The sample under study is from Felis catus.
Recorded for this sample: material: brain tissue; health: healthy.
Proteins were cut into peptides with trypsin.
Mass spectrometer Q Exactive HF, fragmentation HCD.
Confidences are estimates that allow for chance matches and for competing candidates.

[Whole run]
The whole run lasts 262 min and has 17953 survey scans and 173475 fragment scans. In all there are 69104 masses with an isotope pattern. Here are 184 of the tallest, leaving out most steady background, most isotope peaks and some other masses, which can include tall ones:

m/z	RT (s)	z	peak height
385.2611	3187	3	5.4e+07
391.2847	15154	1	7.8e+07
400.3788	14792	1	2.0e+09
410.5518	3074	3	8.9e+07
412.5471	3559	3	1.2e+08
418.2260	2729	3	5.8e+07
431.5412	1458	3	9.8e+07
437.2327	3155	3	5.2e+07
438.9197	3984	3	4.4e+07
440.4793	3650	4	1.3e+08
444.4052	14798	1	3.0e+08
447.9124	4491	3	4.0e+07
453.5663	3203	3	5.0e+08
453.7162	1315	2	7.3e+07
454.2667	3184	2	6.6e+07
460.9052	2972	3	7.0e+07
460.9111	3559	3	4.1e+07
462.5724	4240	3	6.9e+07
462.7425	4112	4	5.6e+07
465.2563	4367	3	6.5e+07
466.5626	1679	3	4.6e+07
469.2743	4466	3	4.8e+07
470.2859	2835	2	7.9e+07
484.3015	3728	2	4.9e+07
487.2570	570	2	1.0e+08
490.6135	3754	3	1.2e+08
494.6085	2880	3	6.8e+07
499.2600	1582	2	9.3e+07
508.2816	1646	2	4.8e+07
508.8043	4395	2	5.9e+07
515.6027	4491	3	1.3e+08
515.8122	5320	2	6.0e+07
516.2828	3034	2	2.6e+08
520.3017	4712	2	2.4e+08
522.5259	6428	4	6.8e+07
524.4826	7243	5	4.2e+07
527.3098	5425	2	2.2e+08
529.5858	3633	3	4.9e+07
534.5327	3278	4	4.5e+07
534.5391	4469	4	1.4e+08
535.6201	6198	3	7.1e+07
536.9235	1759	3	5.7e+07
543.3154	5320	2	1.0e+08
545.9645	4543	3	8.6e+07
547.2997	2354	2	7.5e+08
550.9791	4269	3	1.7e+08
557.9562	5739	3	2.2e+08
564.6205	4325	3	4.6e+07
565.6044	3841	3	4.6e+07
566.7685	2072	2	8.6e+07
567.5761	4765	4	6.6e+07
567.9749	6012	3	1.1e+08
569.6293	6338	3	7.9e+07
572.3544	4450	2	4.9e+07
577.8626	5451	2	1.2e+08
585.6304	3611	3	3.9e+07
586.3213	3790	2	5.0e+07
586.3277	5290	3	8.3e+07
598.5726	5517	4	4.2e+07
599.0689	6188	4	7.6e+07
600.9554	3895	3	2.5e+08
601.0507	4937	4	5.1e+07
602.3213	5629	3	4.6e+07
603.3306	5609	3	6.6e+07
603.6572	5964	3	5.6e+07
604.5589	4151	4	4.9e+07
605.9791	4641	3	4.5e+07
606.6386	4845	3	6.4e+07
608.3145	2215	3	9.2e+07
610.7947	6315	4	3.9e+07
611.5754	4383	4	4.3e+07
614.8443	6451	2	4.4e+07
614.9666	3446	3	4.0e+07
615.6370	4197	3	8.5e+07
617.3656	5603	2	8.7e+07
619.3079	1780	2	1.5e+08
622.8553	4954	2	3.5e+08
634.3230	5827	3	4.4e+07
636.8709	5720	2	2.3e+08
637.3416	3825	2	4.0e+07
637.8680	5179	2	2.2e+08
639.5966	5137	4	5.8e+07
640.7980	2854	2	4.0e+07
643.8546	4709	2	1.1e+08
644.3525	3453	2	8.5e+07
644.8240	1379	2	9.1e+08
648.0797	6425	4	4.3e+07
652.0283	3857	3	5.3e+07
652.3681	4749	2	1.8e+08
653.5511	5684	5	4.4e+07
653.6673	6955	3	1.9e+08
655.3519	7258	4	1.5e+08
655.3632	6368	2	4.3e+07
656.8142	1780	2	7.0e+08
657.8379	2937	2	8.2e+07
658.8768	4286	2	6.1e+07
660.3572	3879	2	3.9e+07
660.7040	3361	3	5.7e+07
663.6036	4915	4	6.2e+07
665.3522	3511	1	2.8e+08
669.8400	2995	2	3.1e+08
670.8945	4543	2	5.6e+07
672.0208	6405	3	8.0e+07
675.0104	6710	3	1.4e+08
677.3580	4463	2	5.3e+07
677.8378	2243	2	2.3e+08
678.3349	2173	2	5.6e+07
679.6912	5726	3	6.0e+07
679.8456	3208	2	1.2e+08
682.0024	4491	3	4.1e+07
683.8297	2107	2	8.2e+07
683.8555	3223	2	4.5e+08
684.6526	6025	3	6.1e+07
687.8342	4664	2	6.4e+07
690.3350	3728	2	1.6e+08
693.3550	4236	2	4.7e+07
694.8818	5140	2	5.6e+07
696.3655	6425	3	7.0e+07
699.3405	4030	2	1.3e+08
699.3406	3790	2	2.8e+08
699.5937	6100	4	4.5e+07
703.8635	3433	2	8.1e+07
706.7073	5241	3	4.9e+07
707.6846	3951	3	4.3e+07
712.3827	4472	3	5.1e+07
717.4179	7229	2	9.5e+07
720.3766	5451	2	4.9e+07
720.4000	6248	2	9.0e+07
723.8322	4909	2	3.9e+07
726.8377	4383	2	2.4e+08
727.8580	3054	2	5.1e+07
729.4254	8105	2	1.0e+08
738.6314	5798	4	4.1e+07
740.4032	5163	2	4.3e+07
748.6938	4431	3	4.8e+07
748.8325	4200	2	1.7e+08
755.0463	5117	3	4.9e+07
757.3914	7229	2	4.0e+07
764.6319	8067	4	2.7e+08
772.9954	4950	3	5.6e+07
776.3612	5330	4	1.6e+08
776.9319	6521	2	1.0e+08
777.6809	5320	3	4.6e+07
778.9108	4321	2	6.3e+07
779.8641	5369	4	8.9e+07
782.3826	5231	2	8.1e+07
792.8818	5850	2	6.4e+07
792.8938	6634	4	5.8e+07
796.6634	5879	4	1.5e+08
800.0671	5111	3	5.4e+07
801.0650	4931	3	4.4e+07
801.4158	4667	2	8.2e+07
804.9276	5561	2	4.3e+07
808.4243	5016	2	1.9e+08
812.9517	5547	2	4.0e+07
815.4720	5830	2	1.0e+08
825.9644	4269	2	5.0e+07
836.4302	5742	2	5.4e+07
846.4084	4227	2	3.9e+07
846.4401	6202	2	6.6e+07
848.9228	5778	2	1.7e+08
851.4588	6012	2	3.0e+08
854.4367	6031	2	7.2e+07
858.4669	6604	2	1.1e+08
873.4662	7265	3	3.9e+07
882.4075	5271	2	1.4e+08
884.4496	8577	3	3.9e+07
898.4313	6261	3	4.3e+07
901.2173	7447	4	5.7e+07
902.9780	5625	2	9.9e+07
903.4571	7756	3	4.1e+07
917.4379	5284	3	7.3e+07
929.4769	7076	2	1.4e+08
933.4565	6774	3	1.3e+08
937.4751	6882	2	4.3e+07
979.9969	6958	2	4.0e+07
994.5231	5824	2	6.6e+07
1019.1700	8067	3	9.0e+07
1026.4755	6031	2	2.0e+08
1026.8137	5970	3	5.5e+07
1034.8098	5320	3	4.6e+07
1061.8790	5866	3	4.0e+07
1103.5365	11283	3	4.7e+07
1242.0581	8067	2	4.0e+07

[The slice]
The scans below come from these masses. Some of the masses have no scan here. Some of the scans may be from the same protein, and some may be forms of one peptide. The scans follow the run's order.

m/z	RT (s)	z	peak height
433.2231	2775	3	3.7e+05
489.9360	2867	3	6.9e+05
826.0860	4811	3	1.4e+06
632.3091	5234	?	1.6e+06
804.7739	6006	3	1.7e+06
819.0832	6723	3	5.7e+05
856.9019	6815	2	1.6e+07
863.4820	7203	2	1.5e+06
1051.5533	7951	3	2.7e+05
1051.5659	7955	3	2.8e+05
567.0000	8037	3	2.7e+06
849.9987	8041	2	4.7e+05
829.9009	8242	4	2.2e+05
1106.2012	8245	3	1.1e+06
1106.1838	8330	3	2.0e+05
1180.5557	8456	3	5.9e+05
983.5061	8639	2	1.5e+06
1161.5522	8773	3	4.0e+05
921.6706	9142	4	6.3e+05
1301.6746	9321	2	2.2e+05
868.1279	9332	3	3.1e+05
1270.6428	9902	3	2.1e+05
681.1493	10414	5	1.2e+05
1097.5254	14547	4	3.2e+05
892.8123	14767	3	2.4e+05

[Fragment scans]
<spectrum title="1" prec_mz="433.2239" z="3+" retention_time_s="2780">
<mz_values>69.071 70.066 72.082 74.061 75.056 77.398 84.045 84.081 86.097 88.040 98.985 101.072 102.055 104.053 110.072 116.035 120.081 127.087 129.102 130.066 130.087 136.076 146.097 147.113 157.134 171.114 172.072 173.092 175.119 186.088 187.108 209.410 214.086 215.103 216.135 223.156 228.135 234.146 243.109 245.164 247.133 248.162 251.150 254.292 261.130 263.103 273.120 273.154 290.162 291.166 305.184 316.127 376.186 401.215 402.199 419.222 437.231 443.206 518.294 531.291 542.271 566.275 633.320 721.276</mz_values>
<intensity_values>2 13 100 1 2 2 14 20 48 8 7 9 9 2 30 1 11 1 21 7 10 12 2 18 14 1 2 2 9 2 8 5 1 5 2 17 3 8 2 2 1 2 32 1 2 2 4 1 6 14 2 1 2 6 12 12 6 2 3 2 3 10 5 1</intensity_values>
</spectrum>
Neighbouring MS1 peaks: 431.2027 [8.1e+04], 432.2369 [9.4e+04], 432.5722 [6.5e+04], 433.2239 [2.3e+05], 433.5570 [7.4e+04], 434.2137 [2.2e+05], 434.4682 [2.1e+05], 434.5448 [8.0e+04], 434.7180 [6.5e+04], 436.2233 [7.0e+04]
Identified fragments:
147.113  y1 +K
74.061  y1²⁺
234.146  y2 +S
291.166  y3 +G
419.222  y4 +Q
518.294  y5 +V
633.320  y6 +D
251.150  b2 +HL
437.231  b3 +W
566.275  b4 +E
129.102  y1-H2O
130.087  y1-NH3
216.135  y2-H2O
273.154  y3-H2O
401.215  y4-H2O
402.199  y4-NH3
223.156  a2
186.088  QG internal
187.108  VD-CO internal
215.103  VD internal
228.135  VQ internal
273.120  QGS internal
316.127  WE internal
72.082  Imm-V
84.045  Imm-E-H2O
84.081  Imm-K-NH3
86.097  Imm-L/I
88.040  Imm-D
101.072  Imm-Q
102.055  Imm-E
110.072  Imm-H
Best hit: HLWEVDVQGSK, probability 0.99
Protein: Argininosuccinate lyase (ASL, A0ABI7XXS6)

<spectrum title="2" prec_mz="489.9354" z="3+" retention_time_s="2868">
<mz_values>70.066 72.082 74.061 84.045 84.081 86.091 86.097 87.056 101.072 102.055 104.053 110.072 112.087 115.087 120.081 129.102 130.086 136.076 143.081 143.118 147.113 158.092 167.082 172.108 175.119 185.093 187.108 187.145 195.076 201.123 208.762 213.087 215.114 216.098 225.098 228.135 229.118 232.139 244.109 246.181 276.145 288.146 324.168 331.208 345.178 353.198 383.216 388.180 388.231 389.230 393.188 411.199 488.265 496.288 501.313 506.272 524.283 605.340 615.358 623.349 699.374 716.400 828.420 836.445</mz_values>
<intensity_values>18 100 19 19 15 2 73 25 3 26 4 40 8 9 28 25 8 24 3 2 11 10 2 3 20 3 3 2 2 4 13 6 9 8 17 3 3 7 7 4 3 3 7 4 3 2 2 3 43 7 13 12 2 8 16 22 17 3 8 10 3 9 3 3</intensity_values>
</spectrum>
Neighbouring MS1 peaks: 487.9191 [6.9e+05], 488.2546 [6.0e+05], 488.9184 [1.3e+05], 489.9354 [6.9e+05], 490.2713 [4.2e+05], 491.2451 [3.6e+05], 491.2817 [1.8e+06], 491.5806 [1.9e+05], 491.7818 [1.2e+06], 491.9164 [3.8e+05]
Identified fragments:
175.119  y1 +R
232.139  y2 +G
331.208  y3 +V
388.231  y4 +G
501.313  y5 +L
615.358  y6 +N
716.400  y7 +T
225.098  b2 +HS
324.168  b3 +V
411.199  b4 +S
524.283  b5 +I
623.349  b6 +V
158.092  y1-NH3
215.114  y2-NH3
699.374  y7-NH3
828.420  y8-NH3
393.188  b4-H2O
506.272  b5-H2O
605.340  b6-H2O
496.288  a5
187.108  SV internal
201.123  SI internal
216.098  TN internal
228.135  NL internal
229.118  VE internal
72.082  Imm-V
74.061  Imm-T
84.045  Imm-E-H2O
86.097  Imm-L/I
87.056  Imm-N
102.055  Imm-E
110.072  Imm-H
112.087  Imm-R-NH3
Best hit: HSVSIVETNLGVGR, probability 0.99
Protein: Rap guanine nucleotide exchange factor 2 (RAPGEF2, A0ABI7X5I5)

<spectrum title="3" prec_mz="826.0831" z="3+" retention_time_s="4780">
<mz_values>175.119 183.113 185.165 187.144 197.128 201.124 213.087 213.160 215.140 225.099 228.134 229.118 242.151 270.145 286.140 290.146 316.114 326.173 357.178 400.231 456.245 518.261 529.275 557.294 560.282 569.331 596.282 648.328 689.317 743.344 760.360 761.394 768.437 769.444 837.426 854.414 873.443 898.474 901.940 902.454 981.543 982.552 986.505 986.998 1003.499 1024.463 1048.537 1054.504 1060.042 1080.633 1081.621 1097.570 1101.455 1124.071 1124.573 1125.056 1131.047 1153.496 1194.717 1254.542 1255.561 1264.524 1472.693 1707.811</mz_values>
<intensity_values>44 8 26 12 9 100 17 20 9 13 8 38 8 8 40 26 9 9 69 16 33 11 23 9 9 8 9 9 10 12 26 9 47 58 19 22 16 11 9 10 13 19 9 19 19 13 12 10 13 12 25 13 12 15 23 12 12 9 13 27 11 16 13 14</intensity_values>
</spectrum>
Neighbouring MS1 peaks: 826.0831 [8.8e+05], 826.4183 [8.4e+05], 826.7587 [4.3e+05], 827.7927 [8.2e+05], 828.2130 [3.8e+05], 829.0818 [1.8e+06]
Identified fragments:
175.119  y1 +R
290.146  y2 +D
518.261  y4 +LD
1024.463  y8
1153.496  y9 +E
1254.542  y10 +T
1707.811  y14
854.414  y14²⁺
213.160  b2 +VL
769.444  b7
981.543  b9 +PD
901.940  y15-H2O²⁺
902.454  y15-NH3²⁺
185.165  a2
316.114  EDA internal
326.173  LPD internal
Best hit: VLKEDALPDLKTEYEVDLDDR, probability 0.90
Protein: Ig-like domain-containing protein (A0ABI8AEV8)

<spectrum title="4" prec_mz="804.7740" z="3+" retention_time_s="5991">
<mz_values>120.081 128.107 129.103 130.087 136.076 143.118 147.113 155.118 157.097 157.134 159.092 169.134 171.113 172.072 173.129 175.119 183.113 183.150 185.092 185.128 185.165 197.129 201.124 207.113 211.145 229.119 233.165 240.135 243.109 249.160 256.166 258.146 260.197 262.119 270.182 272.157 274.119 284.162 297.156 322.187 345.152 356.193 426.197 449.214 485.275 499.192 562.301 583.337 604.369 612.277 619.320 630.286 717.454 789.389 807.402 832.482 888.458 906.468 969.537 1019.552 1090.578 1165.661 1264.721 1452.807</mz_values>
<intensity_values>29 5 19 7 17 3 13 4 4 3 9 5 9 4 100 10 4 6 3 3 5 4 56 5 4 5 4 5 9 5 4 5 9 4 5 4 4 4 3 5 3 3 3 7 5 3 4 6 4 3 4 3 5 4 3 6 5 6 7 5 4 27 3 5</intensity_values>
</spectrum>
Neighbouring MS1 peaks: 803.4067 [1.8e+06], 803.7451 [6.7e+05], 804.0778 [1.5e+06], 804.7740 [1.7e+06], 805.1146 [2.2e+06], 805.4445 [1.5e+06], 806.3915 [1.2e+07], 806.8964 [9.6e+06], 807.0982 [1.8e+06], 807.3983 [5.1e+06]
Identified fragments:
147.113  y1 +K
260.197  y2 +I
604.369  y6
717.454  y7 +L
832.482  y8 +D
969.537  y9 +H
485.275  y9²⁺
1165.661  y11 +PV
583.337  y11²⁺
1264.721  y12 +V
1452.807  y14 +ST
201.124  b2 +TV
129.103  y1-H2O
130.087  y1-NH3
183.113  b2-H2O
173.129  a2
143.118  IG-CO internal
157.134  AL-CO internal
169.134  VP-CO internal
171.113  IG internal
172.072  NG internal
185.128  AL internal
197.129  VP internal
229.119  DL internal
240.135  IGS-H2O internal
243.109  NGA internal
258.146  IGS internal
262.119  FN internal
270.182  VIG internal
356.193  NGAL internal
449.214  PVHD internal
562.301  PVHDL internal
619.320  PVHDLG internal
120.081  Imm-F
Best hit: TVIGSFNGALSTVPVHDLGSTVIK, probability 0.90
Protein: Acetyl-CoA acetyltransferase 2 (HMGCLL1, A0ABI7Z4M2)

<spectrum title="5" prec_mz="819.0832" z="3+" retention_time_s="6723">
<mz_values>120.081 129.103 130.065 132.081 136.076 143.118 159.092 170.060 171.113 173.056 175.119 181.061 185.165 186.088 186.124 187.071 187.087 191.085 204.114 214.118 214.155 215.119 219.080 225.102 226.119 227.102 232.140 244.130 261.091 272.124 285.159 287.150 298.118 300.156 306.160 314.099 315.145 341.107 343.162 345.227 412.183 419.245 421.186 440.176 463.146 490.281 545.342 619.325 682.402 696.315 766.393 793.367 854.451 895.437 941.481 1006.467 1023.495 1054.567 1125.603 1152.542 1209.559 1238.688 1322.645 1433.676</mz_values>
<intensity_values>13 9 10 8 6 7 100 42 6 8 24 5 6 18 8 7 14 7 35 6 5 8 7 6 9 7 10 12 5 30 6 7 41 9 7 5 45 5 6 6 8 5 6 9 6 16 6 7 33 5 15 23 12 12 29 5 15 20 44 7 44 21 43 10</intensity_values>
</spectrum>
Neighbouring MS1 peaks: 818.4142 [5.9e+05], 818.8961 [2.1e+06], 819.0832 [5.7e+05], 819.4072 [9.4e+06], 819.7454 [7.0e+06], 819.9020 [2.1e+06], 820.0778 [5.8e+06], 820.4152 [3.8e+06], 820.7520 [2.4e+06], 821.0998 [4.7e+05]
Identified fragments:
306.160  y5²⁺
854.451  y7 +RS
1054.567  y9 +SL
1125.603  y10 +A
1238.688  y11 +L
129.103  y1-H2O
120.081  Imm-F
136.076  Imm-Y
Best hit: EDVLFNQEEILASLRSYPGFK, probability 0.90
Protein: Laminin G domain-containing protein (CSPG4B, A0ABI7XNN7)
Another precursor seems to contribute: WQIGEQEFEALMR, 2+, precursor 818.90. Ions: y1 175.119, b2 315.145, y3 419.245, y4 490.281, y5 619.325, y6 766.393, y7 895.437, y8 1023.495, y9 1152.542, y10 1209.559, y11 1322.645

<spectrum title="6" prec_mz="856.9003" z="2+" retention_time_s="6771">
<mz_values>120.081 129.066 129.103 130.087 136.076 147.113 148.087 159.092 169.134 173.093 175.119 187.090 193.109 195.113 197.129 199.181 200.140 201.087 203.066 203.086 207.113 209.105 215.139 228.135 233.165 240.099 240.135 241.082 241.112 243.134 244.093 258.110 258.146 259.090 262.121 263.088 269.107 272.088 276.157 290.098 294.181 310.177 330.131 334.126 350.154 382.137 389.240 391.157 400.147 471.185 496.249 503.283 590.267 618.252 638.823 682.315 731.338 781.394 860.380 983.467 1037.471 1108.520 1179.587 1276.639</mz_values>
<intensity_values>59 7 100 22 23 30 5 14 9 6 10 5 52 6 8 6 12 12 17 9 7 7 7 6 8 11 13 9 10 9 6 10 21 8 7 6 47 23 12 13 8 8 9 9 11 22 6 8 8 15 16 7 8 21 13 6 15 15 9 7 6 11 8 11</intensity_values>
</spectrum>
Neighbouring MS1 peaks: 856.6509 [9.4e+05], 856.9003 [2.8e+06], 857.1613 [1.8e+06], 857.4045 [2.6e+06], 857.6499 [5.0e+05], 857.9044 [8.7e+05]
Identified fragments:
147.113  y1 +K
310.177  y2 +Y
983.467  y7
1179.587  y9 +PV
1276.639  y10 +P
638.823  y10²⁺
203.066  b2 +SD
290.098  b3 +S
129.103  y1-H2O
130.087  y1-NH3
272.088  b3-H2O
294.181  PPV internal
120.081  Imm-F
136.076  Imm-Y
159.092  Imm-W
Best hit: SDSFPPVSDWVWYK, probability 0.99
Protein: Ig-like domain-containing protein (A0ABI8AEV8)
Another precursor seems to contribute: HMMAFIEQEANEKAEEIDAKAEEEFNIEK, 4+, precursor 856.65. Ions: b2 269.107, y2 276.157, y3 389.240, b3 400.147, b4 471.185, y4 503.283, b5 618.252, b6 731.338, b7 860.380, y9 1108.520

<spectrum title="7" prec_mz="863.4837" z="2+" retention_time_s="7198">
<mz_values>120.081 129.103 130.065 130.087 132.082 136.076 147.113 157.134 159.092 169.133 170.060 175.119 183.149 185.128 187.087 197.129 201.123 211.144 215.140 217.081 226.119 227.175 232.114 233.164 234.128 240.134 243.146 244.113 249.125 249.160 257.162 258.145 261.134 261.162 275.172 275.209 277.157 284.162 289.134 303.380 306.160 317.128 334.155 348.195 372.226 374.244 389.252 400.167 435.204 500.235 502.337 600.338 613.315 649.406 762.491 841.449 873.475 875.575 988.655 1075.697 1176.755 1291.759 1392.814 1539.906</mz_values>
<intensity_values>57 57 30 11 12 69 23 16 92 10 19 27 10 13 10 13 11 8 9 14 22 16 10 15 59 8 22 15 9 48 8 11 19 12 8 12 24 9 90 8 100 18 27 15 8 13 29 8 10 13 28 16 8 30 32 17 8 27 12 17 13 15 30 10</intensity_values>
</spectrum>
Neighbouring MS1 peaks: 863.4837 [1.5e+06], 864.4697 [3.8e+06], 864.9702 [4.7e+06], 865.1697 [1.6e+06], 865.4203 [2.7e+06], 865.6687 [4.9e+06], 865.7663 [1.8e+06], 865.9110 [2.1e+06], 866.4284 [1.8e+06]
Identified fragments:
147.113  y1 +K
275.209  y2 +K
389.252  y3 +N
502.337  y4 +L
649.406  y5 +F
762.491  y6 +L
875.575  y7 +I
988.655  y8 +I
1075.697  y9 +S
1291.759  y11 +DT
1392.814  y12 +T
334.155  b2 +WF
435.204  b3 +T
129.103  y1-H2O
130.087  y1-NH3
372.226  y3-NH3
306.160  a2
201.123  SI internal
217.081  TD internal
227.175  II internal
233.164  LF-CO internal
243.146  NK internal
249.125  FT internal
261.162  LF internal
374.244  ILF internal
120.081  Imm-F
159.092  Imm-W
Best hit: WFTDTSIILFLNKK, probability 0.99
Protein: a variant or close relative of Guanine nucleotide-binding protein G(o) subunit alpha (GNAO1, A0ABI7W0X8)

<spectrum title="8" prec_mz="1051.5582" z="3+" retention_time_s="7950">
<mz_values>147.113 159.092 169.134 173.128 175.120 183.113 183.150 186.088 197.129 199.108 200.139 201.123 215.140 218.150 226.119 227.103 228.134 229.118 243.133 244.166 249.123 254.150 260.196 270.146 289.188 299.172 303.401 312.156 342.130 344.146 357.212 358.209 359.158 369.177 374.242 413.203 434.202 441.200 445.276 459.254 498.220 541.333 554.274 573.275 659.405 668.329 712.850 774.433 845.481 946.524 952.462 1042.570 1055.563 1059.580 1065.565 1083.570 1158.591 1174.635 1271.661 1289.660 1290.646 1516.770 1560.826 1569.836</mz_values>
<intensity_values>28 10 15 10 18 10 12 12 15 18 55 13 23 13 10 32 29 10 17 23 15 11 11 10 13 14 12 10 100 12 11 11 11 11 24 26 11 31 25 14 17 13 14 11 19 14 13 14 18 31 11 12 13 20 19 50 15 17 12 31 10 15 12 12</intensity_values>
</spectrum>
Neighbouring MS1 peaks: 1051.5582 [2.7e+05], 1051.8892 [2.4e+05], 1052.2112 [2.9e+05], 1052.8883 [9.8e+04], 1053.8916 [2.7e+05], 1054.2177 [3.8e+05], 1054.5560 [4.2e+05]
Identified fragments:
147.113  y1 +K
260.196  y2 +L
374.242  y3 +N
445.276  y4 +A
659.405  y6 +TL
774.433  y7 +D
845.481  y8 +A
946.524  y9 +T
1174.635  y11 +DL
1289.660  y12 +D
1516.770  y14 +NL
1083.570  b10
712.850  b13²⁺ +PED
357.212  y3-NH3
541.333  y5-NH3
1042.570  y10-NH3
1271.661  y12-H2O
952.462  b9-H2O
1065.565  b10-H2O
254.150  PVG internal
299.172  LAN internal
342.130  PED internal
344.146  EDV internal
369.177  PVGD internal
441.200  PEDV internal
498.220  PVGDE internal
668.329  PEDVLN internal
Best hit: KKEPVGDESIPEDVLNLDDLTADTLANLK, probability 0.90
Protein: serine--tRNA ligase (SARS1, A0ABI7ZLF4)

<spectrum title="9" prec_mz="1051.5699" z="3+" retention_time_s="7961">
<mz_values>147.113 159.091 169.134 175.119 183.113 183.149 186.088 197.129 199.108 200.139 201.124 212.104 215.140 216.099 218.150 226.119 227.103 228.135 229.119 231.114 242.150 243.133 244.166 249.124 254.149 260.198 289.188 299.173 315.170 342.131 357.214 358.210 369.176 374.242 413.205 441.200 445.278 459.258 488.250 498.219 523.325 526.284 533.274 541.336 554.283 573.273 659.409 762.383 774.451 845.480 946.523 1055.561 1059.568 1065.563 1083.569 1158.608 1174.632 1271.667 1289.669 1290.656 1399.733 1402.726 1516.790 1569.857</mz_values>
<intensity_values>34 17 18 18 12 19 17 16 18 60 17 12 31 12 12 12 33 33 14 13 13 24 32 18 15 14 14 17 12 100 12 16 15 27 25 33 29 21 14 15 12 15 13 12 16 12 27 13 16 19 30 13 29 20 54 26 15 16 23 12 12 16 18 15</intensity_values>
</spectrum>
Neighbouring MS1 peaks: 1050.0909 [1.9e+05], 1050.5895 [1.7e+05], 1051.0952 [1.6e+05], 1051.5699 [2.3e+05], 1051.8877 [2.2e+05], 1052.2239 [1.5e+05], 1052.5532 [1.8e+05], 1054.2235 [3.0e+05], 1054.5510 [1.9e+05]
Same precursor as scan 8 and at about the same time. Shared peaks include that scan's y3, y4, y6, y8, y9, y11, y12 and y14.
Identified fragments:
147.113  y1 +K
260.198  y2 +L
374.242  y3 +N
445.278  y4 +A
659.409  y6 +TL
845.480  y8 +AD
946.523  y9 +T
1174.632  y11 +DL
1289.669  y12 +D
1516.790  y14 +NL
242.150  b4²⁺
1083.569  b10
762.383  b14²⁺
357.214  y3-NH3
541.336  y5-NH3
1065.563  b10-H2O
254.149  PVG internal
299.173  LAN internal
342.131  PED internal
369.176  PVGD internal
441.200  PEDV internal
498.219  PVGDE internal
554.283  PEDVL internal
Best hit: KKEPVGDESIPEDVLNLDDLTADTLANLK, probability 0.90
Protein: serine--tRNA ligase (SARS1, A0ABI7ZLF4)

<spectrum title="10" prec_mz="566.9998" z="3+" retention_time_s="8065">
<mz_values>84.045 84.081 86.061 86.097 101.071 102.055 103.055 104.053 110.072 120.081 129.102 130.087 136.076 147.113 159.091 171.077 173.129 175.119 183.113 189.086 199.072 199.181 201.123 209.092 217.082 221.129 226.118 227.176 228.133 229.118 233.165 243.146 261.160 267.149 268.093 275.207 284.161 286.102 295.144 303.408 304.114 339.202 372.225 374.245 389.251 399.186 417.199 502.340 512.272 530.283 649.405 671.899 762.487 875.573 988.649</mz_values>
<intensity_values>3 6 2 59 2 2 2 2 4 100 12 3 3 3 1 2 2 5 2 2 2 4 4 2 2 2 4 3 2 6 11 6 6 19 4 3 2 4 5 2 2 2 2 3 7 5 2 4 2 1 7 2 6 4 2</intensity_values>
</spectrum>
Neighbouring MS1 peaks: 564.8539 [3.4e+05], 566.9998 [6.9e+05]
Identified fragments:
147.113  y1 +K
275.207  y2 +K
389.251  y3 +N
502.340  y4 +L
649.405  y5 +F
762.487  y6 +L
875.573  y7 +I
988.649  y8 +I
295.144  b2 +FF
129.102  y1-H2O
130.087  y1-NH3
372.225  y3-NH3
267.149  a2
171.077  TS-H2O internal
173.129  SI-CO internal
183.113  SI-H2O internal
189.086  TS internal
199.072  DT-H2O internal
199.181  II-CO internal
201.123  SI internal
217.082  DT internal
227.176  II internal
228.133  LN internal
229.118  ID internal
233.165  FI-CO internal
243.146  NK internal
261.160  FI internal
286.102  DTS-H2O internal
304.114  DTS internal
374.245  ILF internal
417.199  IDTS internal
84.081  Imm-K-NH3
86.097  Imm-L/I
120.081  Imm-F
Best hit: FFIDTSIILFLNKK, probability 0.99
Protein: Guanine nucleotide-binding protein G(o) subunit alpha (GNAO1, A0ABI7W0X8)

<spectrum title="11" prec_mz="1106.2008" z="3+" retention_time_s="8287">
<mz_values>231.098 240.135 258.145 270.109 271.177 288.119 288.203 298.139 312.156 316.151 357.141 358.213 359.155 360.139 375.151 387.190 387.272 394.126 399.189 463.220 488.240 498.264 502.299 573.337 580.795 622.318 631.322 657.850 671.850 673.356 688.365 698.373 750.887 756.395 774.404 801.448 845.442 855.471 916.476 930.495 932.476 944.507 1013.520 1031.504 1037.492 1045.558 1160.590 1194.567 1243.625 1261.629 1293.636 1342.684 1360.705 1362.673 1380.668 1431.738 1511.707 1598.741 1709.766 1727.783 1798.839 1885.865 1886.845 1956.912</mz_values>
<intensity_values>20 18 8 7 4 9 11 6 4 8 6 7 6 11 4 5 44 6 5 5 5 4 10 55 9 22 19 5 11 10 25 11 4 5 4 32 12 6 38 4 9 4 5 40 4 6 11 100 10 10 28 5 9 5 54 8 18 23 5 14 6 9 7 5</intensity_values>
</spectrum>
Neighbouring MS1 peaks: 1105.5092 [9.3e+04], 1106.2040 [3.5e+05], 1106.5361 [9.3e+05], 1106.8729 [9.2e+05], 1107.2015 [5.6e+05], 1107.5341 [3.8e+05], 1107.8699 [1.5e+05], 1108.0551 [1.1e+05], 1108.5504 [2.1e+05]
Identified fragments:
288.203  y2 +LR
387.272  y3 +V
502.299  y4 +D
573.337  y5 +A
688.365  y6 +D
801.448  y7 +I
916.476  y8 +D
1031.504  y9 +D
1194.567  y10 +Y
1293.636  y11 +V
1380.668  y12 +S
1511.707  y13 +M
1598.741  y14 +S
1727.783  y15 +E
1885.865  y17 +SA
231.098  b2 +TE
360.139  b3 +E
488.240  b4 +K
698.373  b6 +PI
845.442  b7 +F
932.476  b8 +S
1045.558  b9 +L
1160.590  b10 +D
580.795  b10²⁺
1261.629  b11 +T
631.322  b11²⁺
1360.705  b12 +V
1431.738  b13 +A
271.177  y2-NH3
1709.766  y15-H2O
1243.625  b11-H2O
622.318  b11-H2O²⁺
1342.684  b12-H2O
671.850  b12-H2O²⁺
750.887  b14-H2O²⁺
240.135  EK-H2O internal
258.145  EK internal
270.109  SAE-H2O internal
288.119  SAE internal
298.139  SLD-H2O internal
316.151  SLD internal
358.213  PIF internal
359.155  ASAE internal
375.151  SAES internal
387.190  EEK internal
394.126  YDD internal
463.220  FSLD internal
673.356  PIFSLD internal
Best hit: TEEKPIFSLDTVASAESMSVYDDIDADVLR, probability 0.99
Protein: ATP synthase subunit gamma (ATP5F1C, A0ABI7YGW2)

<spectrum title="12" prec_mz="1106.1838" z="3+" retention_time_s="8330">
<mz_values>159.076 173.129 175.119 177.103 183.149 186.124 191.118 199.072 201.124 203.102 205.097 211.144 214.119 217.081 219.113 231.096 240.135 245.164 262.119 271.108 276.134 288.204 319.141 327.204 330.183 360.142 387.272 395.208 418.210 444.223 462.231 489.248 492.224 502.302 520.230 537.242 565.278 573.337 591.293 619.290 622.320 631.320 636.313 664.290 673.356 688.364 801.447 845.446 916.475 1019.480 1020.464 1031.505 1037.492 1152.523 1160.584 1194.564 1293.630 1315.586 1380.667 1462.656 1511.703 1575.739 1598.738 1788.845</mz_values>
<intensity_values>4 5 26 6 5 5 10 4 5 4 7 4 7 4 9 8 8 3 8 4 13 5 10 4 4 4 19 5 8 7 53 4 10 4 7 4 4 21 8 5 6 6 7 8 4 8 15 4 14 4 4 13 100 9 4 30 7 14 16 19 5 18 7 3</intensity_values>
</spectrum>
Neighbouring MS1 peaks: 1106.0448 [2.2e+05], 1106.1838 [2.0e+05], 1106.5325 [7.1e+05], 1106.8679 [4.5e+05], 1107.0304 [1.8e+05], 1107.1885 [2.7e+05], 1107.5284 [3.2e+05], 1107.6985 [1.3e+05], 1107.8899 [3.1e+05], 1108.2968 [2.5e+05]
The same precursor as scan 11. Shared peaks include scan 11's y7, y8, y9, y10, y11, y12, y13 and y14.
Identified fragments:
175.119  y1 +R
288.204  y2 +L
387.272  y3 +V
502.302  y4 +D
573.337  y5 +A
688.364  y6 +D
801.447  y7 +I
916.475  y8 +D
1031.505  y9 +D
1194.564  y10 +Y
1293.630  y11 +V
1380.667  y12 +S
1511.703  y13 +M
1598.738  y14 +S
231.096  b2 +TE
360.142  b3 +E
845.446  b7
1160.584  b10 +SLD
631.320  b11²⁺ +T
1019.480  y19-H2O²⁺
622.320  b11-H2O²⁺
1788.845  b17-NH3
203.102  a2
673.356  PIFSLD internal
Best hit: TEEKPIFSLDTVASAESMSVYDDIDADVLR, probability 0.99
Protein: ATP synthase subunit gamma (ATP5F1C, A0ABI7YGW2)
Another precursor seems to contribute: AFGFNVLFYDPYLSDGTER, 2+, precursor 1106.03. Ions: b2 219.113, b3 276.134, y4 462.231, b6 636.313, y6 664.290, y9 1037.492, y10 1152.523, y11 1315.586, y12 1462.656, y13 1575.739

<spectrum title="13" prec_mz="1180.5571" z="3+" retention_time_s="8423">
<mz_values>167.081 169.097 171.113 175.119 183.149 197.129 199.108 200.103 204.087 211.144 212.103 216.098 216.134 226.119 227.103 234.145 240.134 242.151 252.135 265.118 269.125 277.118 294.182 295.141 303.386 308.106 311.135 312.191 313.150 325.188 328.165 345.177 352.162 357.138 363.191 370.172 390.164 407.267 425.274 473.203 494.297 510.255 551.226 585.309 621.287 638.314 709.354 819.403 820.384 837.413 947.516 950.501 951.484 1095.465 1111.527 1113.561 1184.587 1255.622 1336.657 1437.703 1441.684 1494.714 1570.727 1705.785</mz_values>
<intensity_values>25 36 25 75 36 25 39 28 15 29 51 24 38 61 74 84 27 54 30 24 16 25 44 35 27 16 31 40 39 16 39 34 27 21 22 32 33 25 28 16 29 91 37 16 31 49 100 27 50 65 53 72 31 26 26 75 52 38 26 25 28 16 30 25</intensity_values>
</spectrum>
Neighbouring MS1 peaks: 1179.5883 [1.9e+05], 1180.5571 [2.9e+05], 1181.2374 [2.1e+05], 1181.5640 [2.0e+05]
Identified fragments:
234.145  y2 +SK
363.191  y3 +E
510.255  y4 +F
638.314  y5 +Q
709.354  y6 +A
837.413  y7 +Q
950.501  y8 +I
1113.561  y9 +Y
1184.587  y10 +A
1255.622  y11 +A
1441.684  y13 +DA
1570.727  y14 +E
216.134  b2 +KS
947.516  b8
1336.657  b11 +PEY
1437.703  b12 +T
1494.714  b13 +G
345.177  y3-H2O
621.287  y5-NH3
819.403  y7-H2O
820.384  y7-NH3
199.108  b2-NH3
312.191  b6-NH3²⁺
183.149  PL-CO internal
200.103  QA internal
211.144  PL internal
212.103  PN internal
216.098  NT internal
227.103  PE internal
242.151  IQ internal
265.118  YT internal
269.125  GPN internal
277.118  FE internal
295.141  PNT-H2O internal
308.106  C[+57.0215]F internal
313.150  PNT internal
370.172  TGPN internal
390.164  PEY internal
425.274  PLTI internal
585.309  PLTIC[+57.0215] internal
Best hit: KSPLTIC[+57.0215]FPEYTGPNTYEDAAAYIQAQFESK, probability 0.99
Protein: Guanine nucleotide-binding protein G(o) subunit alpha (GNAO1, A0ABI7W0X8)

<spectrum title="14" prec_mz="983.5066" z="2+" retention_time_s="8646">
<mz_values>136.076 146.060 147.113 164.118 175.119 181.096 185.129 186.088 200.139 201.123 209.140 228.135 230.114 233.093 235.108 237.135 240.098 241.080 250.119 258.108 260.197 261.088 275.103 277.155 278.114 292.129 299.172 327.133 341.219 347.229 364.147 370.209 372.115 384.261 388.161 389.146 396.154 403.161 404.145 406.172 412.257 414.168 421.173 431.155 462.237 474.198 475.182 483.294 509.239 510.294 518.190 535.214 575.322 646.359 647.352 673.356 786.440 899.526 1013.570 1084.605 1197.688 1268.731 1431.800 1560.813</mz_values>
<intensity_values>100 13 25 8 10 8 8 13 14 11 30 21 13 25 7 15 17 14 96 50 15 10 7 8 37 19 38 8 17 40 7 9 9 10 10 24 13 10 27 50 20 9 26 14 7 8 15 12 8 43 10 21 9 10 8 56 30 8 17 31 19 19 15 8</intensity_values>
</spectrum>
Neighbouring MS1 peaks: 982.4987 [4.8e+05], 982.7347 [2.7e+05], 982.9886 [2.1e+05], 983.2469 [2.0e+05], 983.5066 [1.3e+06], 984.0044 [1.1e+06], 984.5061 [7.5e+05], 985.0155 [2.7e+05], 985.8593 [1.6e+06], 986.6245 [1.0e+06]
Identified fragments:
147.113  y1 +K
260.197  y2 +L
347.229  y3 +S
510.294  y4 +Y
673.356  y5 +Y
786.440  y6 +I
899.526  y7 +I
1013.570  y8 +N
1084.605  y9 +A
1197.688  y10 +L
1268.731  y11 +A
1431.800  y12 +Y
278.114  b2 +NY
406.172  b3 +Q
535.214  b4 +E
261.088  b2-NH3
388.161  b3-H2O
389.146  b3-NH3
518.190  b4-NH3
250.119  a2
185.129  AL internal
186.088  AN internal
200.139  NI-CO internal
201.123  SL internal
228.135  NI internal
230.114  QE-CO internal
235.108  YA internal
240.098  QE-H2O internal
258.108  QE internal
277.155  IY internal
292.129  YQ internal
299.172  LAN internal
327.133  YY internal
341.219  NII internal
370.209  ALAN internal
396.154  YYS-H2O internal
403.161  YQE-H2O internal
412.257  LANI internal
414.168  YYS internal
421.173  YQE internal
136.076  Imm-Y
Best hit: NYQEYALANIIYYSLK, probability 0.99
Protein: ATP synthase subunit gamma (ATP5F1C, A0ABI7YGW2)

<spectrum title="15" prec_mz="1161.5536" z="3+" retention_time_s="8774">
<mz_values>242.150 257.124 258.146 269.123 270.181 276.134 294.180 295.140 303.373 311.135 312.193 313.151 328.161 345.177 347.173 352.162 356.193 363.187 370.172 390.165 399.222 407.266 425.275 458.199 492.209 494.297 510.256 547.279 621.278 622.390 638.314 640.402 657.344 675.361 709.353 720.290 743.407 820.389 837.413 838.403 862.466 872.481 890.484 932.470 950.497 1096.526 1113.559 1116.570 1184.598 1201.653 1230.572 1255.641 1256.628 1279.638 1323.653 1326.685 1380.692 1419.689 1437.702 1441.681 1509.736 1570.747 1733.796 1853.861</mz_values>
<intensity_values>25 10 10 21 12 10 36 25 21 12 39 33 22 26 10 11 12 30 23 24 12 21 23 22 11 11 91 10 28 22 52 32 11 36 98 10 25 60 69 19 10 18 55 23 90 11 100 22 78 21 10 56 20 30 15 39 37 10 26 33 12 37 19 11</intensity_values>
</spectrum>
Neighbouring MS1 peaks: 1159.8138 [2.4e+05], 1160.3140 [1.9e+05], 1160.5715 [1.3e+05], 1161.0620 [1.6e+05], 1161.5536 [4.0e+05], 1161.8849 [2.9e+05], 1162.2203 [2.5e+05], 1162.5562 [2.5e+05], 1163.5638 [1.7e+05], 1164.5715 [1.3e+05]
Relative to scan 13, the neutral mass is about 57.01 Da lighter. The peaks in common include that scan's y6, y7, y8, y9, y10, y11, y13 and y14. Moved by the same mass: scan 13's b11 to 1279.638, b12 to 1380.692, b13 to 1437.702.
Identified fragments:
363.187  y3 +ESK
510.256  y4 +F
638.314  y5 +Q
709.353  y6 +A
837.413  y7 +Q
950.497  y8 +I
1113.559  y9 +Y
1184.598  y10 +A
1255.641  y11 +A
1326.685  y12 +A
1441.681  y13 +D
1570.747  y14 +E
1733.796  y15 +Y
640.402  b6
743.407  b7 +C
890.484  b8 +F
1116.570  b10 +PE
1279.638  b11 +Y
1380.692  b12 +T
1437.702  b13 +G
345.177  y3-H2O
621.278  y5-NH3
820.389  y7-NH3
932.470  y8-H2O
1096.526  y9-NH3
622.390  b6-H2O
312.193  b6-NH3²⁺
872.481  b8-H2O
1419.689  b13-H2O
242.150  IQ internal
269.123  GPN internal
276.134  QF internal
295.140  PNT-H2O internal
313.151  PNT internal
328.161  QAQ internal
347.173  AQF internal
370.172  TGPN internal
390.165  PEY internal
399.222  SPLT internal
425.275  PLTI internal
492.209  QFES internal
Best hit: KSPLTICFPEYTGPNTYEDAAAYIQAQFESK, probability 0.99
Protein: Guanine nucleotide-binding protein G(o) subunit alpha (GNAO1, A0ABI7W0X8)

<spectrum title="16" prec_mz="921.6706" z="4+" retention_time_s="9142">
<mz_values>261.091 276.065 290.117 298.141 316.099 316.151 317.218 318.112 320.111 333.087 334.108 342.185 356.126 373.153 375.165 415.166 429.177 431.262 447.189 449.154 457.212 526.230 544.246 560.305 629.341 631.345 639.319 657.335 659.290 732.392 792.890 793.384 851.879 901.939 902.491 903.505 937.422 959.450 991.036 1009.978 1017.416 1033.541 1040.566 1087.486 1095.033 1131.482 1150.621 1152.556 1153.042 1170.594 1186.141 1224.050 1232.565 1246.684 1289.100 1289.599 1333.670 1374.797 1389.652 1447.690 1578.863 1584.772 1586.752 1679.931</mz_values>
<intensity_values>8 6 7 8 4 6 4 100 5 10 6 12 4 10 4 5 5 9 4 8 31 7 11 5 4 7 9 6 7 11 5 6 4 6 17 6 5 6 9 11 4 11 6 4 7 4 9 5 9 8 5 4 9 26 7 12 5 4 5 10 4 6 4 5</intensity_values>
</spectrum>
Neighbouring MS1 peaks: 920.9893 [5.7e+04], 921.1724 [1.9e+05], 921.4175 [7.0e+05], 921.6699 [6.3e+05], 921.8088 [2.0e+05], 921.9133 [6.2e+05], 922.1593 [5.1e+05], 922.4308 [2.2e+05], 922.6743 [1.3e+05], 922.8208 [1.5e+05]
Identified fragments:
317.218  y3 +VAK
431.262  y4 +N
560.305  y5 +E
631.345  y6 +A
732.392  y7 +T
902.491  y9 +GI
1033.541  y10 +M
1170.594  y11 +H
1333.670  y12 +Y
1447.690  y13 +N
1584.772  y14 +H
792.890  y14²⁺
901.939  y16²⁺ +AF
959.450  y17²⁺ +D
1009.978  y18²⁺ +T
1095.033  y20²⁺ +GL
1152.556  y21²⁺ +D
1232.565  y22²⁺ +C[+57.0215]
1289.100  y23²⁺ +L
318.112  b3 +MGE
449.154  b4 +M
659.290  b6 +PL
1224.050  y22-NH3²⁺
290.117  a3
261.091  EM internal
276.065  C[+57.0215]D internal
298.141  DSI-H2O internal
316.099  MDS-H2O internal
316.151  DSI internal
333.087  C[+57.0215]DG internal
334.108  MDS internal
342.185  MPL internal
415.166  GEMP internal
447.189  LMDS internal
457.212  PLMD internal
544.246  PLMDS internal
1289.599  y23²⁺ M+1
Best hit: MGEMPLMDSILC[+57.0215]DGLTDAFHNYHMGITAENVAK via the M+2 peak, probability 0.99
Protein: Acetyl-CoA acetyltransferase 2 (HMGCLL1, A0ABI7Z4M2)

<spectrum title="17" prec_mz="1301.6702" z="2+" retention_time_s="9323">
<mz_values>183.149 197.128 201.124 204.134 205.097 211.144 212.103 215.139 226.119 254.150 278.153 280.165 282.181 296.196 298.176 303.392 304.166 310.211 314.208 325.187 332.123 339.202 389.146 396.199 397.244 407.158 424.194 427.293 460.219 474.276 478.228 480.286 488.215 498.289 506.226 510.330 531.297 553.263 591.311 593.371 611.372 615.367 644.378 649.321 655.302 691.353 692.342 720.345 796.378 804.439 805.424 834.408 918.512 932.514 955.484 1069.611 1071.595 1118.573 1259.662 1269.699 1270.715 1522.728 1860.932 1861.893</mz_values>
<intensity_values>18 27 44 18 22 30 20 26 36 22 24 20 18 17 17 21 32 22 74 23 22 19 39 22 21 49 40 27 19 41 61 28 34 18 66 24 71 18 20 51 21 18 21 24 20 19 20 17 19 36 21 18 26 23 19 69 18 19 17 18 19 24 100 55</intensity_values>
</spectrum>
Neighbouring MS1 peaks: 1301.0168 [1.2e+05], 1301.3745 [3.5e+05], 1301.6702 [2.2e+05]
Identified fragments:
932.514  y8
1118.573  y9 +W
1522.728  y13
1860.932  y16 +PQI
201.124  b2 +SL
314.208  b3 +L
427.293  b4 +L
296.196  b3-H2O
510.330  b5-H2O
611.372  b6-H2O
Best hit: SLLLTTIPQIGSMEWSETLQNLK, probability 0.90
Protein: S-methyl-5'-thioadenosine phosphorylase (MTAP, A0ABI7Y5T0)

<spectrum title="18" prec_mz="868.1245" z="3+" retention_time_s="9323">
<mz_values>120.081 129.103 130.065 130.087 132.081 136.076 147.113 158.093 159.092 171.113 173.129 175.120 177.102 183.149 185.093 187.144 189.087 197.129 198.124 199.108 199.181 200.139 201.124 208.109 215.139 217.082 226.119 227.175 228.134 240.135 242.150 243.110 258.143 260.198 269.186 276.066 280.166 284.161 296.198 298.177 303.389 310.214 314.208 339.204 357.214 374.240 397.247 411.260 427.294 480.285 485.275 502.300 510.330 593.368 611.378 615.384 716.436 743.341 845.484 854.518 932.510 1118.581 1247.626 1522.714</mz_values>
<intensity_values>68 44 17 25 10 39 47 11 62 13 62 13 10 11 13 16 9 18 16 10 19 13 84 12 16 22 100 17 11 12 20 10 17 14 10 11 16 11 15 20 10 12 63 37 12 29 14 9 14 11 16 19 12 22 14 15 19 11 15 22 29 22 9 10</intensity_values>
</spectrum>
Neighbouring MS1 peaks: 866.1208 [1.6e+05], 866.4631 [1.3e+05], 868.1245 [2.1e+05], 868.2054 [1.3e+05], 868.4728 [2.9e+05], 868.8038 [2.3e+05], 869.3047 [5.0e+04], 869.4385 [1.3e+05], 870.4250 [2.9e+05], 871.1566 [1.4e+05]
The same neutral mass as scan 17, at another charge and at about the same time. The peaks in common include that scan's b2, b3, b4, y8, y9 and y13.
Identified fragments:
147.113  y1 +K
260.198  y2 +L
374.240  y3 +N
502.300  y4 +Q
615.384  y5 +L
716.436  y6 +T
845.484  y7 +E
932.510  y8 +S
1118.581  y9 +W
1247.626  y10 +E
1522.714  y13 +GSM
201.124  b2 +SL
314.208  b3 +L
427.294  b4 +L
129.103  y1-H2O
130.087  y1-NH3
357.214  y3-NH3
485.275  y4-NH3
296.198  b3-H2O
510.330  b5-H2O
611.378  b6-H2O
173.129  a2
171.113  IG internal
187.144  LT-CO internal
189.087  SE-CO internal
197.129  LT-H2O internal
198.124  PQ-CO internal
199.181  LL-CO internal
200.139  NL-CO internal
215.139  LT internal
217.082  SE internal
226.119  PQ internal
227.175  LL internal
228.134  NL internal
240.135  IGS-H2O internal
242.150  QI internal
243.110  QN internal
258.143  IGS internal
339.204  IPQ internal
159.092  Imm-W
Best hit: SLLLTTIPQIGSMEWSETLQNLK, probability 0.99
Protein: S-methyl-5'-thioadenosine phosphorylase (MTAP, A0ABI7Y5T0)

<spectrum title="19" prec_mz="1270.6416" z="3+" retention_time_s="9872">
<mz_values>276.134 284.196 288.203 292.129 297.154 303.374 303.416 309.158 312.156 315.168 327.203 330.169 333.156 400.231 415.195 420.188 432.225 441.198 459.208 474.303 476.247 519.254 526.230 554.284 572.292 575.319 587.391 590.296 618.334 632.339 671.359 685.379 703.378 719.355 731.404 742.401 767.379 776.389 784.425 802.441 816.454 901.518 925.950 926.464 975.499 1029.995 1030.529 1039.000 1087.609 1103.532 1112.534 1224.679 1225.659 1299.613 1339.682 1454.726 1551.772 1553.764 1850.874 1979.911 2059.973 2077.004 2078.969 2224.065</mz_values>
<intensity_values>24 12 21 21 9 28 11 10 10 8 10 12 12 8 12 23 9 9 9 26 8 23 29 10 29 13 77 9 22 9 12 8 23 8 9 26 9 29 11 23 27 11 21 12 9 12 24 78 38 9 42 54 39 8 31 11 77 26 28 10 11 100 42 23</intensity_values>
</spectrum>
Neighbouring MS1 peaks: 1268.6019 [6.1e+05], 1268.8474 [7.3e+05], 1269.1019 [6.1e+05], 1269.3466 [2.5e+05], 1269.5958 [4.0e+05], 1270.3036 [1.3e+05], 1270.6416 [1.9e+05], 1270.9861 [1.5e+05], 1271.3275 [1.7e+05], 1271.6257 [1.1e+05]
Identified fragments:
288.203  y2 +LR
474.303  y4 +SV
587.391  y5 +I
816.454  y7 +ND
1087.609  y10 +GTI
1224.679  y11 +H
1339.682  y12 +D
1454.726  y13 +D
1551.772  y14 +P
776.389  y14²⁺
1850.874  y18
925.950  y18²⁺
2077.004  y20 +PE
1039.000  y20²⁺
2224.065  y21 +F
1112.534  y21²⁺
1553.764  y29²⁺
284.196  b3 +AVL
575.319  b6 +SGF
703.378  b7 +Q
802.441  b8 +V
901.518  b9 +V
719.355  y13-NH3²⁺
767.379  y14-H2O²⁺
2059.973  y20-NH3
1029.995  y20-H2O²⁺
1103.532  y21-H2O²⁺
784.425  b8-H2O
276.134  FQ internal
292.129  SGF internal
312.156  DTL-H2O internal
327.203  QVV internal
330.169  DTL internal
333.156  GFQ internal
420.188  SGFQ internal
432.225  GFQV internal
459.208  LEDT internal
Best hit: AVLSGFQVVLEDTLLFPEGGGQPDDHGTINDISVLR via the M+1 peak, probability 0.99
Protein: Alanyl-transfer RNA synthetases family profile domain-containing protein (GFM2, A0ABI7WP62)

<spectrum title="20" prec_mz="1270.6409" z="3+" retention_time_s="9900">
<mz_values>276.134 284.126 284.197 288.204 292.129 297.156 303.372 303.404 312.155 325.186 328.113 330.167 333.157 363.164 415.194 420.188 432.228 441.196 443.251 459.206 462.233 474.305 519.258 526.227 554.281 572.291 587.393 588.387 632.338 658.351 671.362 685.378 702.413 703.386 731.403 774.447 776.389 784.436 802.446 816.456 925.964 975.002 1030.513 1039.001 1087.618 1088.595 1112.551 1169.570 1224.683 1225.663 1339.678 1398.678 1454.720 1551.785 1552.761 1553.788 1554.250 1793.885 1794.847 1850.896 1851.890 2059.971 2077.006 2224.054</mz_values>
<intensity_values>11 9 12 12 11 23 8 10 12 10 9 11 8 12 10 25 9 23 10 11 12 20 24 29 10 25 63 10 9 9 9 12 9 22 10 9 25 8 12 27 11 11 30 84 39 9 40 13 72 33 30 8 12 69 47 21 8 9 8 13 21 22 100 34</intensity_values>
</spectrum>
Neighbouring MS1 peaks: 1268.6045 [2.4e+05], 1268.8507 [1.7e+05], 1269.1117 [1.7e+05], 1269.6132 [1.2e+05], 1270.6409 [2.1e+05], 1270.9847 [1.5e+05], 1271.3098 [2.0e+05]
Identified fragments:
288.204  y2 +LR
474.305  y4 +SV
587.393  y5 +I
702.413  y6 +D
816.456  y7 +N
1087.618  y10 +GTI
1224.683  y11 +H
1339.678  y12 +D
1454.720  y13 +D
1551.785  y14 +P
776.389  y14²⁺
1793.885  y17 +GGQ
1850.896  y18 +G
925.964  y18²⁺
2077.006  y20 +PE
1039.001  y20²⁺
2224.054  y21 +F
1112.551  y21²⁺
1553.788  y29²⁺
284.197  b3 +AVL
703.386  b7
802.446  b8 +V
1554.250  b30²⁺
2059.971  y20-NH3
685.378  b7-H2O
784.436  b8-H2O
774.447  a8
276.134  FQ internal
284.126  PEG internal
292.129  SGF internal
312.155  DTL-H2O internal
328.113  PDD internal
330.167  DTL internal
333.157  GFQ internal
420.188  SGFQ internal
443.251  DTLL internal
459.206  LEDT internal
526.227  PEGGGQ internal
1851.890  y18 M+1
Best hit: AVLSGFQVVLEDTLLFPEGGGQPDDHGTINDISVLR via the M+1 peak, probability 0.40; another sequence or form, probability 0.60
Protein: Alanyl-transfer RNA synthetases family profile domain-containing protein (GFM2, A0ABI7WP62), if the peptide is right

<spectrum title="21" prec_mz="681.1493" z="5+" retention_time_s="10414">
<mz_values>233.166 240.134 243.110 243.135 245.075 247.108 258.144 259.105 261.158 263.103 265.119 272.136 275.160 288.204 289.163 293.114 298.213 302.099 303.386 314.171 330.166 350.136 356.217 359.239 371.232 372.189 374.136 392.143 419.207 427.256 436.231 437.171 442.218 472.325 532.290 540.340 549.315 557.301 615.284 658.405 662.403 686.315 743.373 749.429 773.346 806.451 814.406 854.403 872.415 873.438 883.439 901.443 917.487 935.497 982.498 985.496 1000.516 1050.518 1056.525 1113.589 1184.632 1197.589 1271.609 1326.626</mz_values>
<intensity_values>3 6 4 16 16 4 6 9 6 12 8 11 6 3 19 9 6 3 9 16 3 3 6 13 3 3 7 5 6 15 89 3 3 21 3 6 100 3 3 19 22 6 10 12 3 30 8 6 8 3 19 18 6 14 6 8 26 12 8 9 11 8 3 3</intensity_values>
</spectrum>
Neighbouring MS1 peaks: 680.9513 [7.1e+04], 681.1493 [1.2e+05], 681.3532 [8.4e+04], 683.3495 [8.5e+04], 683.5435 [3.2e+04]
Identified fragments:
289.163  y2 +NR
436.231  y3 +F
549.315  y4 +I
275.160  y4²⁺
662.403  y5 +I
749.429  y6 +S
806.451  y7 +G
935.497  y8 +E
1050.518  y9 +D
1197.589  y10 +F
1326.626  y11 +E
743.373  b7
372.189  b7²⁺
814.406  b8 +A
901.443  b9 +S
1000.516  b10 +V
1113.589  b11 +I
557.301  b11²⁺
1184.632  b12 +A
272.136  y2-NH3
419.207  y3-NH3
532.290  y4-NH3
917.487  y8-H2O
883.439  b9-H2O
442.218  b9-H2O²⁺
982.498  b10-H2O
233.166  IF-CO internal
240.134  ASV-H2O internal
243.135  LE internal
245.075  DE internal
258.144  ASV internal
259.105  NSG internal
261.158  IF internal
263.103  FD internal
265.119  YE-CO internal
293.114  YE internal
298.213  IAL internal
302.099  DEG internal
314.171  ALE internal
350.136  GYE internal
356.217  LEL internal
371.232  ASVI internal
374.136  EFD-H2O internal
392.143  EFD internal
427.256  IALE internal
Best hit: KPPTFGDASVIALELLNSGYEFDEGSIIFNR via the M+2 peak, probability 0.70; KPPTFGDASVIALELLN[+0.9840]SGYEFDEGSIIFNR via the M+1 peak, probability 0.30
Protein: ATP synthase subunit gamma (ATP5F1C, A0ABI7YGW2)

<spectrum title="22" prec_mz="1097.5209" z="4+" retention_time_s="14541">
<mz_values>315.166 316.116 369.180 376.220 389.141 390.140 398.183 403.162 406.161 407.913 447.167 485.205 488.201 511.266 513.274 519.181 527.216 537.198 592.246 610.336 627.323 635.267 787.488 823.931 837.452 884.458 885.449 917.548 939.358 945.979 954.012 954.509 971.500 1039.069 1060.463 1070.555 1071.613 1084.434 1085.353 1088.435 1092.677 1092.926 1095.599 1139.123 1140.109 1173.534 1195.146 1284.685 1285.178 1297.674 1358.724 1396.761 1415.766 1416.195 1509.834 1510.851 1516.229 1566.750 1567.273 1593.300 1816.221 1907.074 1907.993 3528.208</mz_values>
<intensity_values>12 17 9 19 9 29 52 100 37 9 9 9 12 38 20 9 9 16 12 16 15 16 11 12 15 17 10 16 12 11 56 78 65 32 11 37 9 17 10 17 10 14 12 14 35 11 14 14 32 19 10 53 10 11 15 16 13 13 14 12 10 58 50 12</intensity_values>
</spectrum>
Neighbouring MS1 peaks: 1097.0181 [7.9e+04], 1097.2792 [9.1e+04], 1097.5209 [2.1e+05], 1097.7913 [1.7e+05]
Identified fragments:
376.220  y4
513.274  y5 +H
627.323  y6 +N
884.458  y9 +GSL
971.500  y10 +S
1070.555  y11 +V
1297.674  y13 +NI
1396.761  y14 +V
1509.834  y15 +I
954.012  y18²⁺ +PYH
1039.069  y20²⁺ +GI
1095.599  y21²⁺ +L
1139.123  y22²⁺ +S
1284.685  y24²⁺ +YQ
403.162  b3 +SWE
939.358  b7
1593.300  y30-NH3²⁺
315.166  SLN internal
316.116  AED internal
398.183  PYH internal
406.161  FEE internal
447.167  WEM internal
511.266  IPYH internal
610.336  PYHIV internal
954.509  y18²⁺ M+1
1285.178  y24²⁺ M+1
Best hit: SWEMFEEMIATAEDFYQSLGIPYHIVNIVSGSLNHAASK via the M+2 peak, probability 0.65; SWEMFEEMIATAEDFYQ[+0.9840]SLGIPYHIVNIVSGSLNHAASK via the M+1 peak, probability 0.25
Protein: serine--tRNA ligase (SARS1, A0ABI7ZLF4)

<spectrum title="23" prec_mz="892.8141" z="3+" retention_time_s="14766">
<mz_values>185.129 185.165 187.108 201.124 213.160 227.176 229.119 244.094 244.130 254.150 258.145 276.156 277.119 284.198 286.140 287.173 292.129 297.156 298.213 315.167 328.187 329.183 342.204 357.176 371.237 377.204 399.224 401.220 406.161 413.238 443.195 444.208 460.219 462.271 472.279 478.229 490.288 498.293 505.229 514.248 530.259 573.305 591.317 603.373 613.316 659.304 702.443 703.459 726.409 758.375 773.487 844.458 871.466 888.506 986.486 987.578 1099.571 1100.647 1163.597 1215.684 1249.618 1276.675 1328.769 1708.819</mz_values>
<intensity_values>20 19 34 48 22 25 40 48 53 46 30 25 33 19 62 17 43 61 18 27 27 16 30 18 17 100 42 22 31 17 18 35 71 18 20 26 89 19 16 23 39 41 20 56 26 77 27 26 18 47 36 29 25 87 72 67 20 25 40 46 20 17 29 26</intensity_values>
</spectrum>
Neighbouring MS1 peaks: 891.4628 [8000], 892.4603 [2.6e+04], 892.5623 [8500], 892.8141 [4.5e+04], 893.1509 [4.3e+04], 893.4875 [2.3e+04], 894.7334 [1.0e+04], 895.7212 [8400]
Identified fragments:
276.156  y2 +EK
377.204  y3 +T
490.288  y4 +L
603.373  y5 +I
702.443  y6 +V
888.506  y8 +DA
987.578  y9 +V
1215.684  y11 +DL
1328.769  y12 +L
187.108  b2 +SV
244.130  b3 +G
315.167  b4 +A
478.229  b5 +Y
591.317  b6 +L
844.458  b9 +PGV
1249.618  b12 +FEE
258.145  y2-H2O
472.279  y4-H2O
297.156  b4-H2O
460.219  b5-H2O
573.305  b6-H2O
287.173  a4
185.165  VL-CO internal
213.160  VL internal
227.176  IL internal
229.119  EV internal
254.150  PGV internal
277.119  FE internal
284.198  AVI internal
286.140  VDA internal
292.129  GAY internal
328.187  VLD internal
342.204  EVL internal
399.224  LVDA internal
401.220  PGVF internal
406.161  FEE internal
505.229  VFEE internal
530.259  PGVFE internal
659.304  PGVFEE internal
Best hit: SVGAYLPGVFEEVLDLVDAVILTEK, probability 0.99
Protein: Major vault protein (MVP, A0ABI7ZBV4)
Another precursor seems to contribute: SLQDIIAILGMDELSEEDKLTVSR, 3+, precursor 892.46. Ions: b2 201.124, b3 329.183, b4 444.208, y4 462.271, y10 1163.597, y11 1276.675, y15 1708.819

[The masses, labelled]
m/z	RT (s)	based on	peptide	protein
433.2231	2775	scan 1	HLWEVDVQGSK	ASL
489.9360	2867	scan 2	HSVSIVETNLGVGR	RAPGEF2
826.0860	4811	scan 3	VLKEDALPDLKTEYEVDLDDR	Ig-like domain-containing protein (A0ABI8AEV8)
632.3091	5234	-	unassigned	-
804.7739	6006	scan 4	TVIGSFNGALSTVPVHDLGSTVIK	HMGCLL1
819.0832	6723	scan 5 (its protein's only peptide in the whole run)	EDVLFNQEEILASLRSYPGFK	CSPG4B (rests on one peptide)
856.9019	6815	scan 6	SDSFPPVSDWVWYK	Ig-like domain-containing protein (A0ABI8AEV8)
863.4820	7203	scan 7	WFTDTSIILFLNKK	a variant or close relative of GNAO1
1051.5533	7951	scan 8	KKEPVGDESIPEDVLNLDDLTADTLANLK	SARS1
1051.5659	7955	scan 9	KKEPVGDESIPEDVLNLDDLTADTLANLK	SARS1
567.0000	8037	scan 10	FFIDTSIILFLNKK	GNAO1
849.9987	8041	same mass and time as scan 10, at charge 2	FFIDTSIILFLNKK	GNAO1
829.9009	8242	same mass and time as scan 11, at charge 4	TEEKPIFSLDTVASAESMSVYDDIDADVLR	ATP5F1C
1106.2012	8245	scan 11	TEEKPIFSLDTVASAESMSVYDDIDADVLR	ATP5F1C
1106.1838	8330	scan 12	TEEKPIFSLDTVASAESMSVYDDIDADVLR	ATP5F1C
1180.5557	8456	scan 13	KSPLTIC[+57.0215]FPEYTGPNTYEDAAAYIQAQFESK	GNAO1
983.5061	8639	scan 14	NYQEYALANIIYYSLK	ATP5F1C
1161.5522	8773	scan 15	KSPLTICFPEYTGPNTYEDAAAYIQAQFESK	GNAO1
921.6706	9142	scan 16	MGEMPLMDSILC[+57.0215]DGLTDAFHNYHMGITAENVAK via the M+2 peak	HMGCLL1
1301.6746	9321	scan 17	SLLLTTIPQIGSMEWSETLQNLK	MTAP
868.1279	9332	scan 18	SLLLTTIPQIGSMEWSETLQNLK	MTAP
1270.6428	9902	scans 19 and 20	AVLSGFQVVLEDTLLFPEGGGQPDDHGTINDISVLR via the M+1 peak	GFM2
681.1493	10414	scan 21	KPPTFGDASVIALELLNSGYEFDEGSIIFNR via the M+2 peak (uncertain)	ATP5F1C
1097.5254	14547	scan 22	SWEMFEEMIATAEDFYQSLGIPYHIVNIVSGSLNHAASK via the M+2 peak (uncertain)	SARS1
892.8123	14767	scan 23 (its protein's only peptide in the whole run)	SVGAYLPGVFEEVLDLVDAVILTEK	MVP (rests on one peptide)

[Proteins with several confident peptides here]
- Scans 3 and 6: 2 peptides of Ig-like domain-containing protein (A0ABI8AEV8). These scans cover residues 110-130 and 177-190 of its 349 residues.
- Scans 4 and 16: 2 peptides of Acetyl-CoA acetyltransferase 2 (HMGCLL1, A0ABI7Z4M2). These scans cover residues 135-158 and 256-288 of its 516 residues.
- Scans 7, 10, 13 and 15: 3 peptides of Guanine nucleotide-binding protein G(o) subunit alpha (GNAO1, A0ABI7W0X8) or of its close relatives.
- Scans 8, 9 and 22: 2 peptides of serine--tRNA ligase (SARS1, A0ABI7ZLF4). These scans cover residues 70-98 and 336-374 of its 536 residues.
- Scans 11, 12, 14 and 21: 3 peptides of ATP synthase subunit gamma (ATP5F1C, A0ABI7YGW2). These scans cover residues 159-189 and 198-243 of its 298 residues.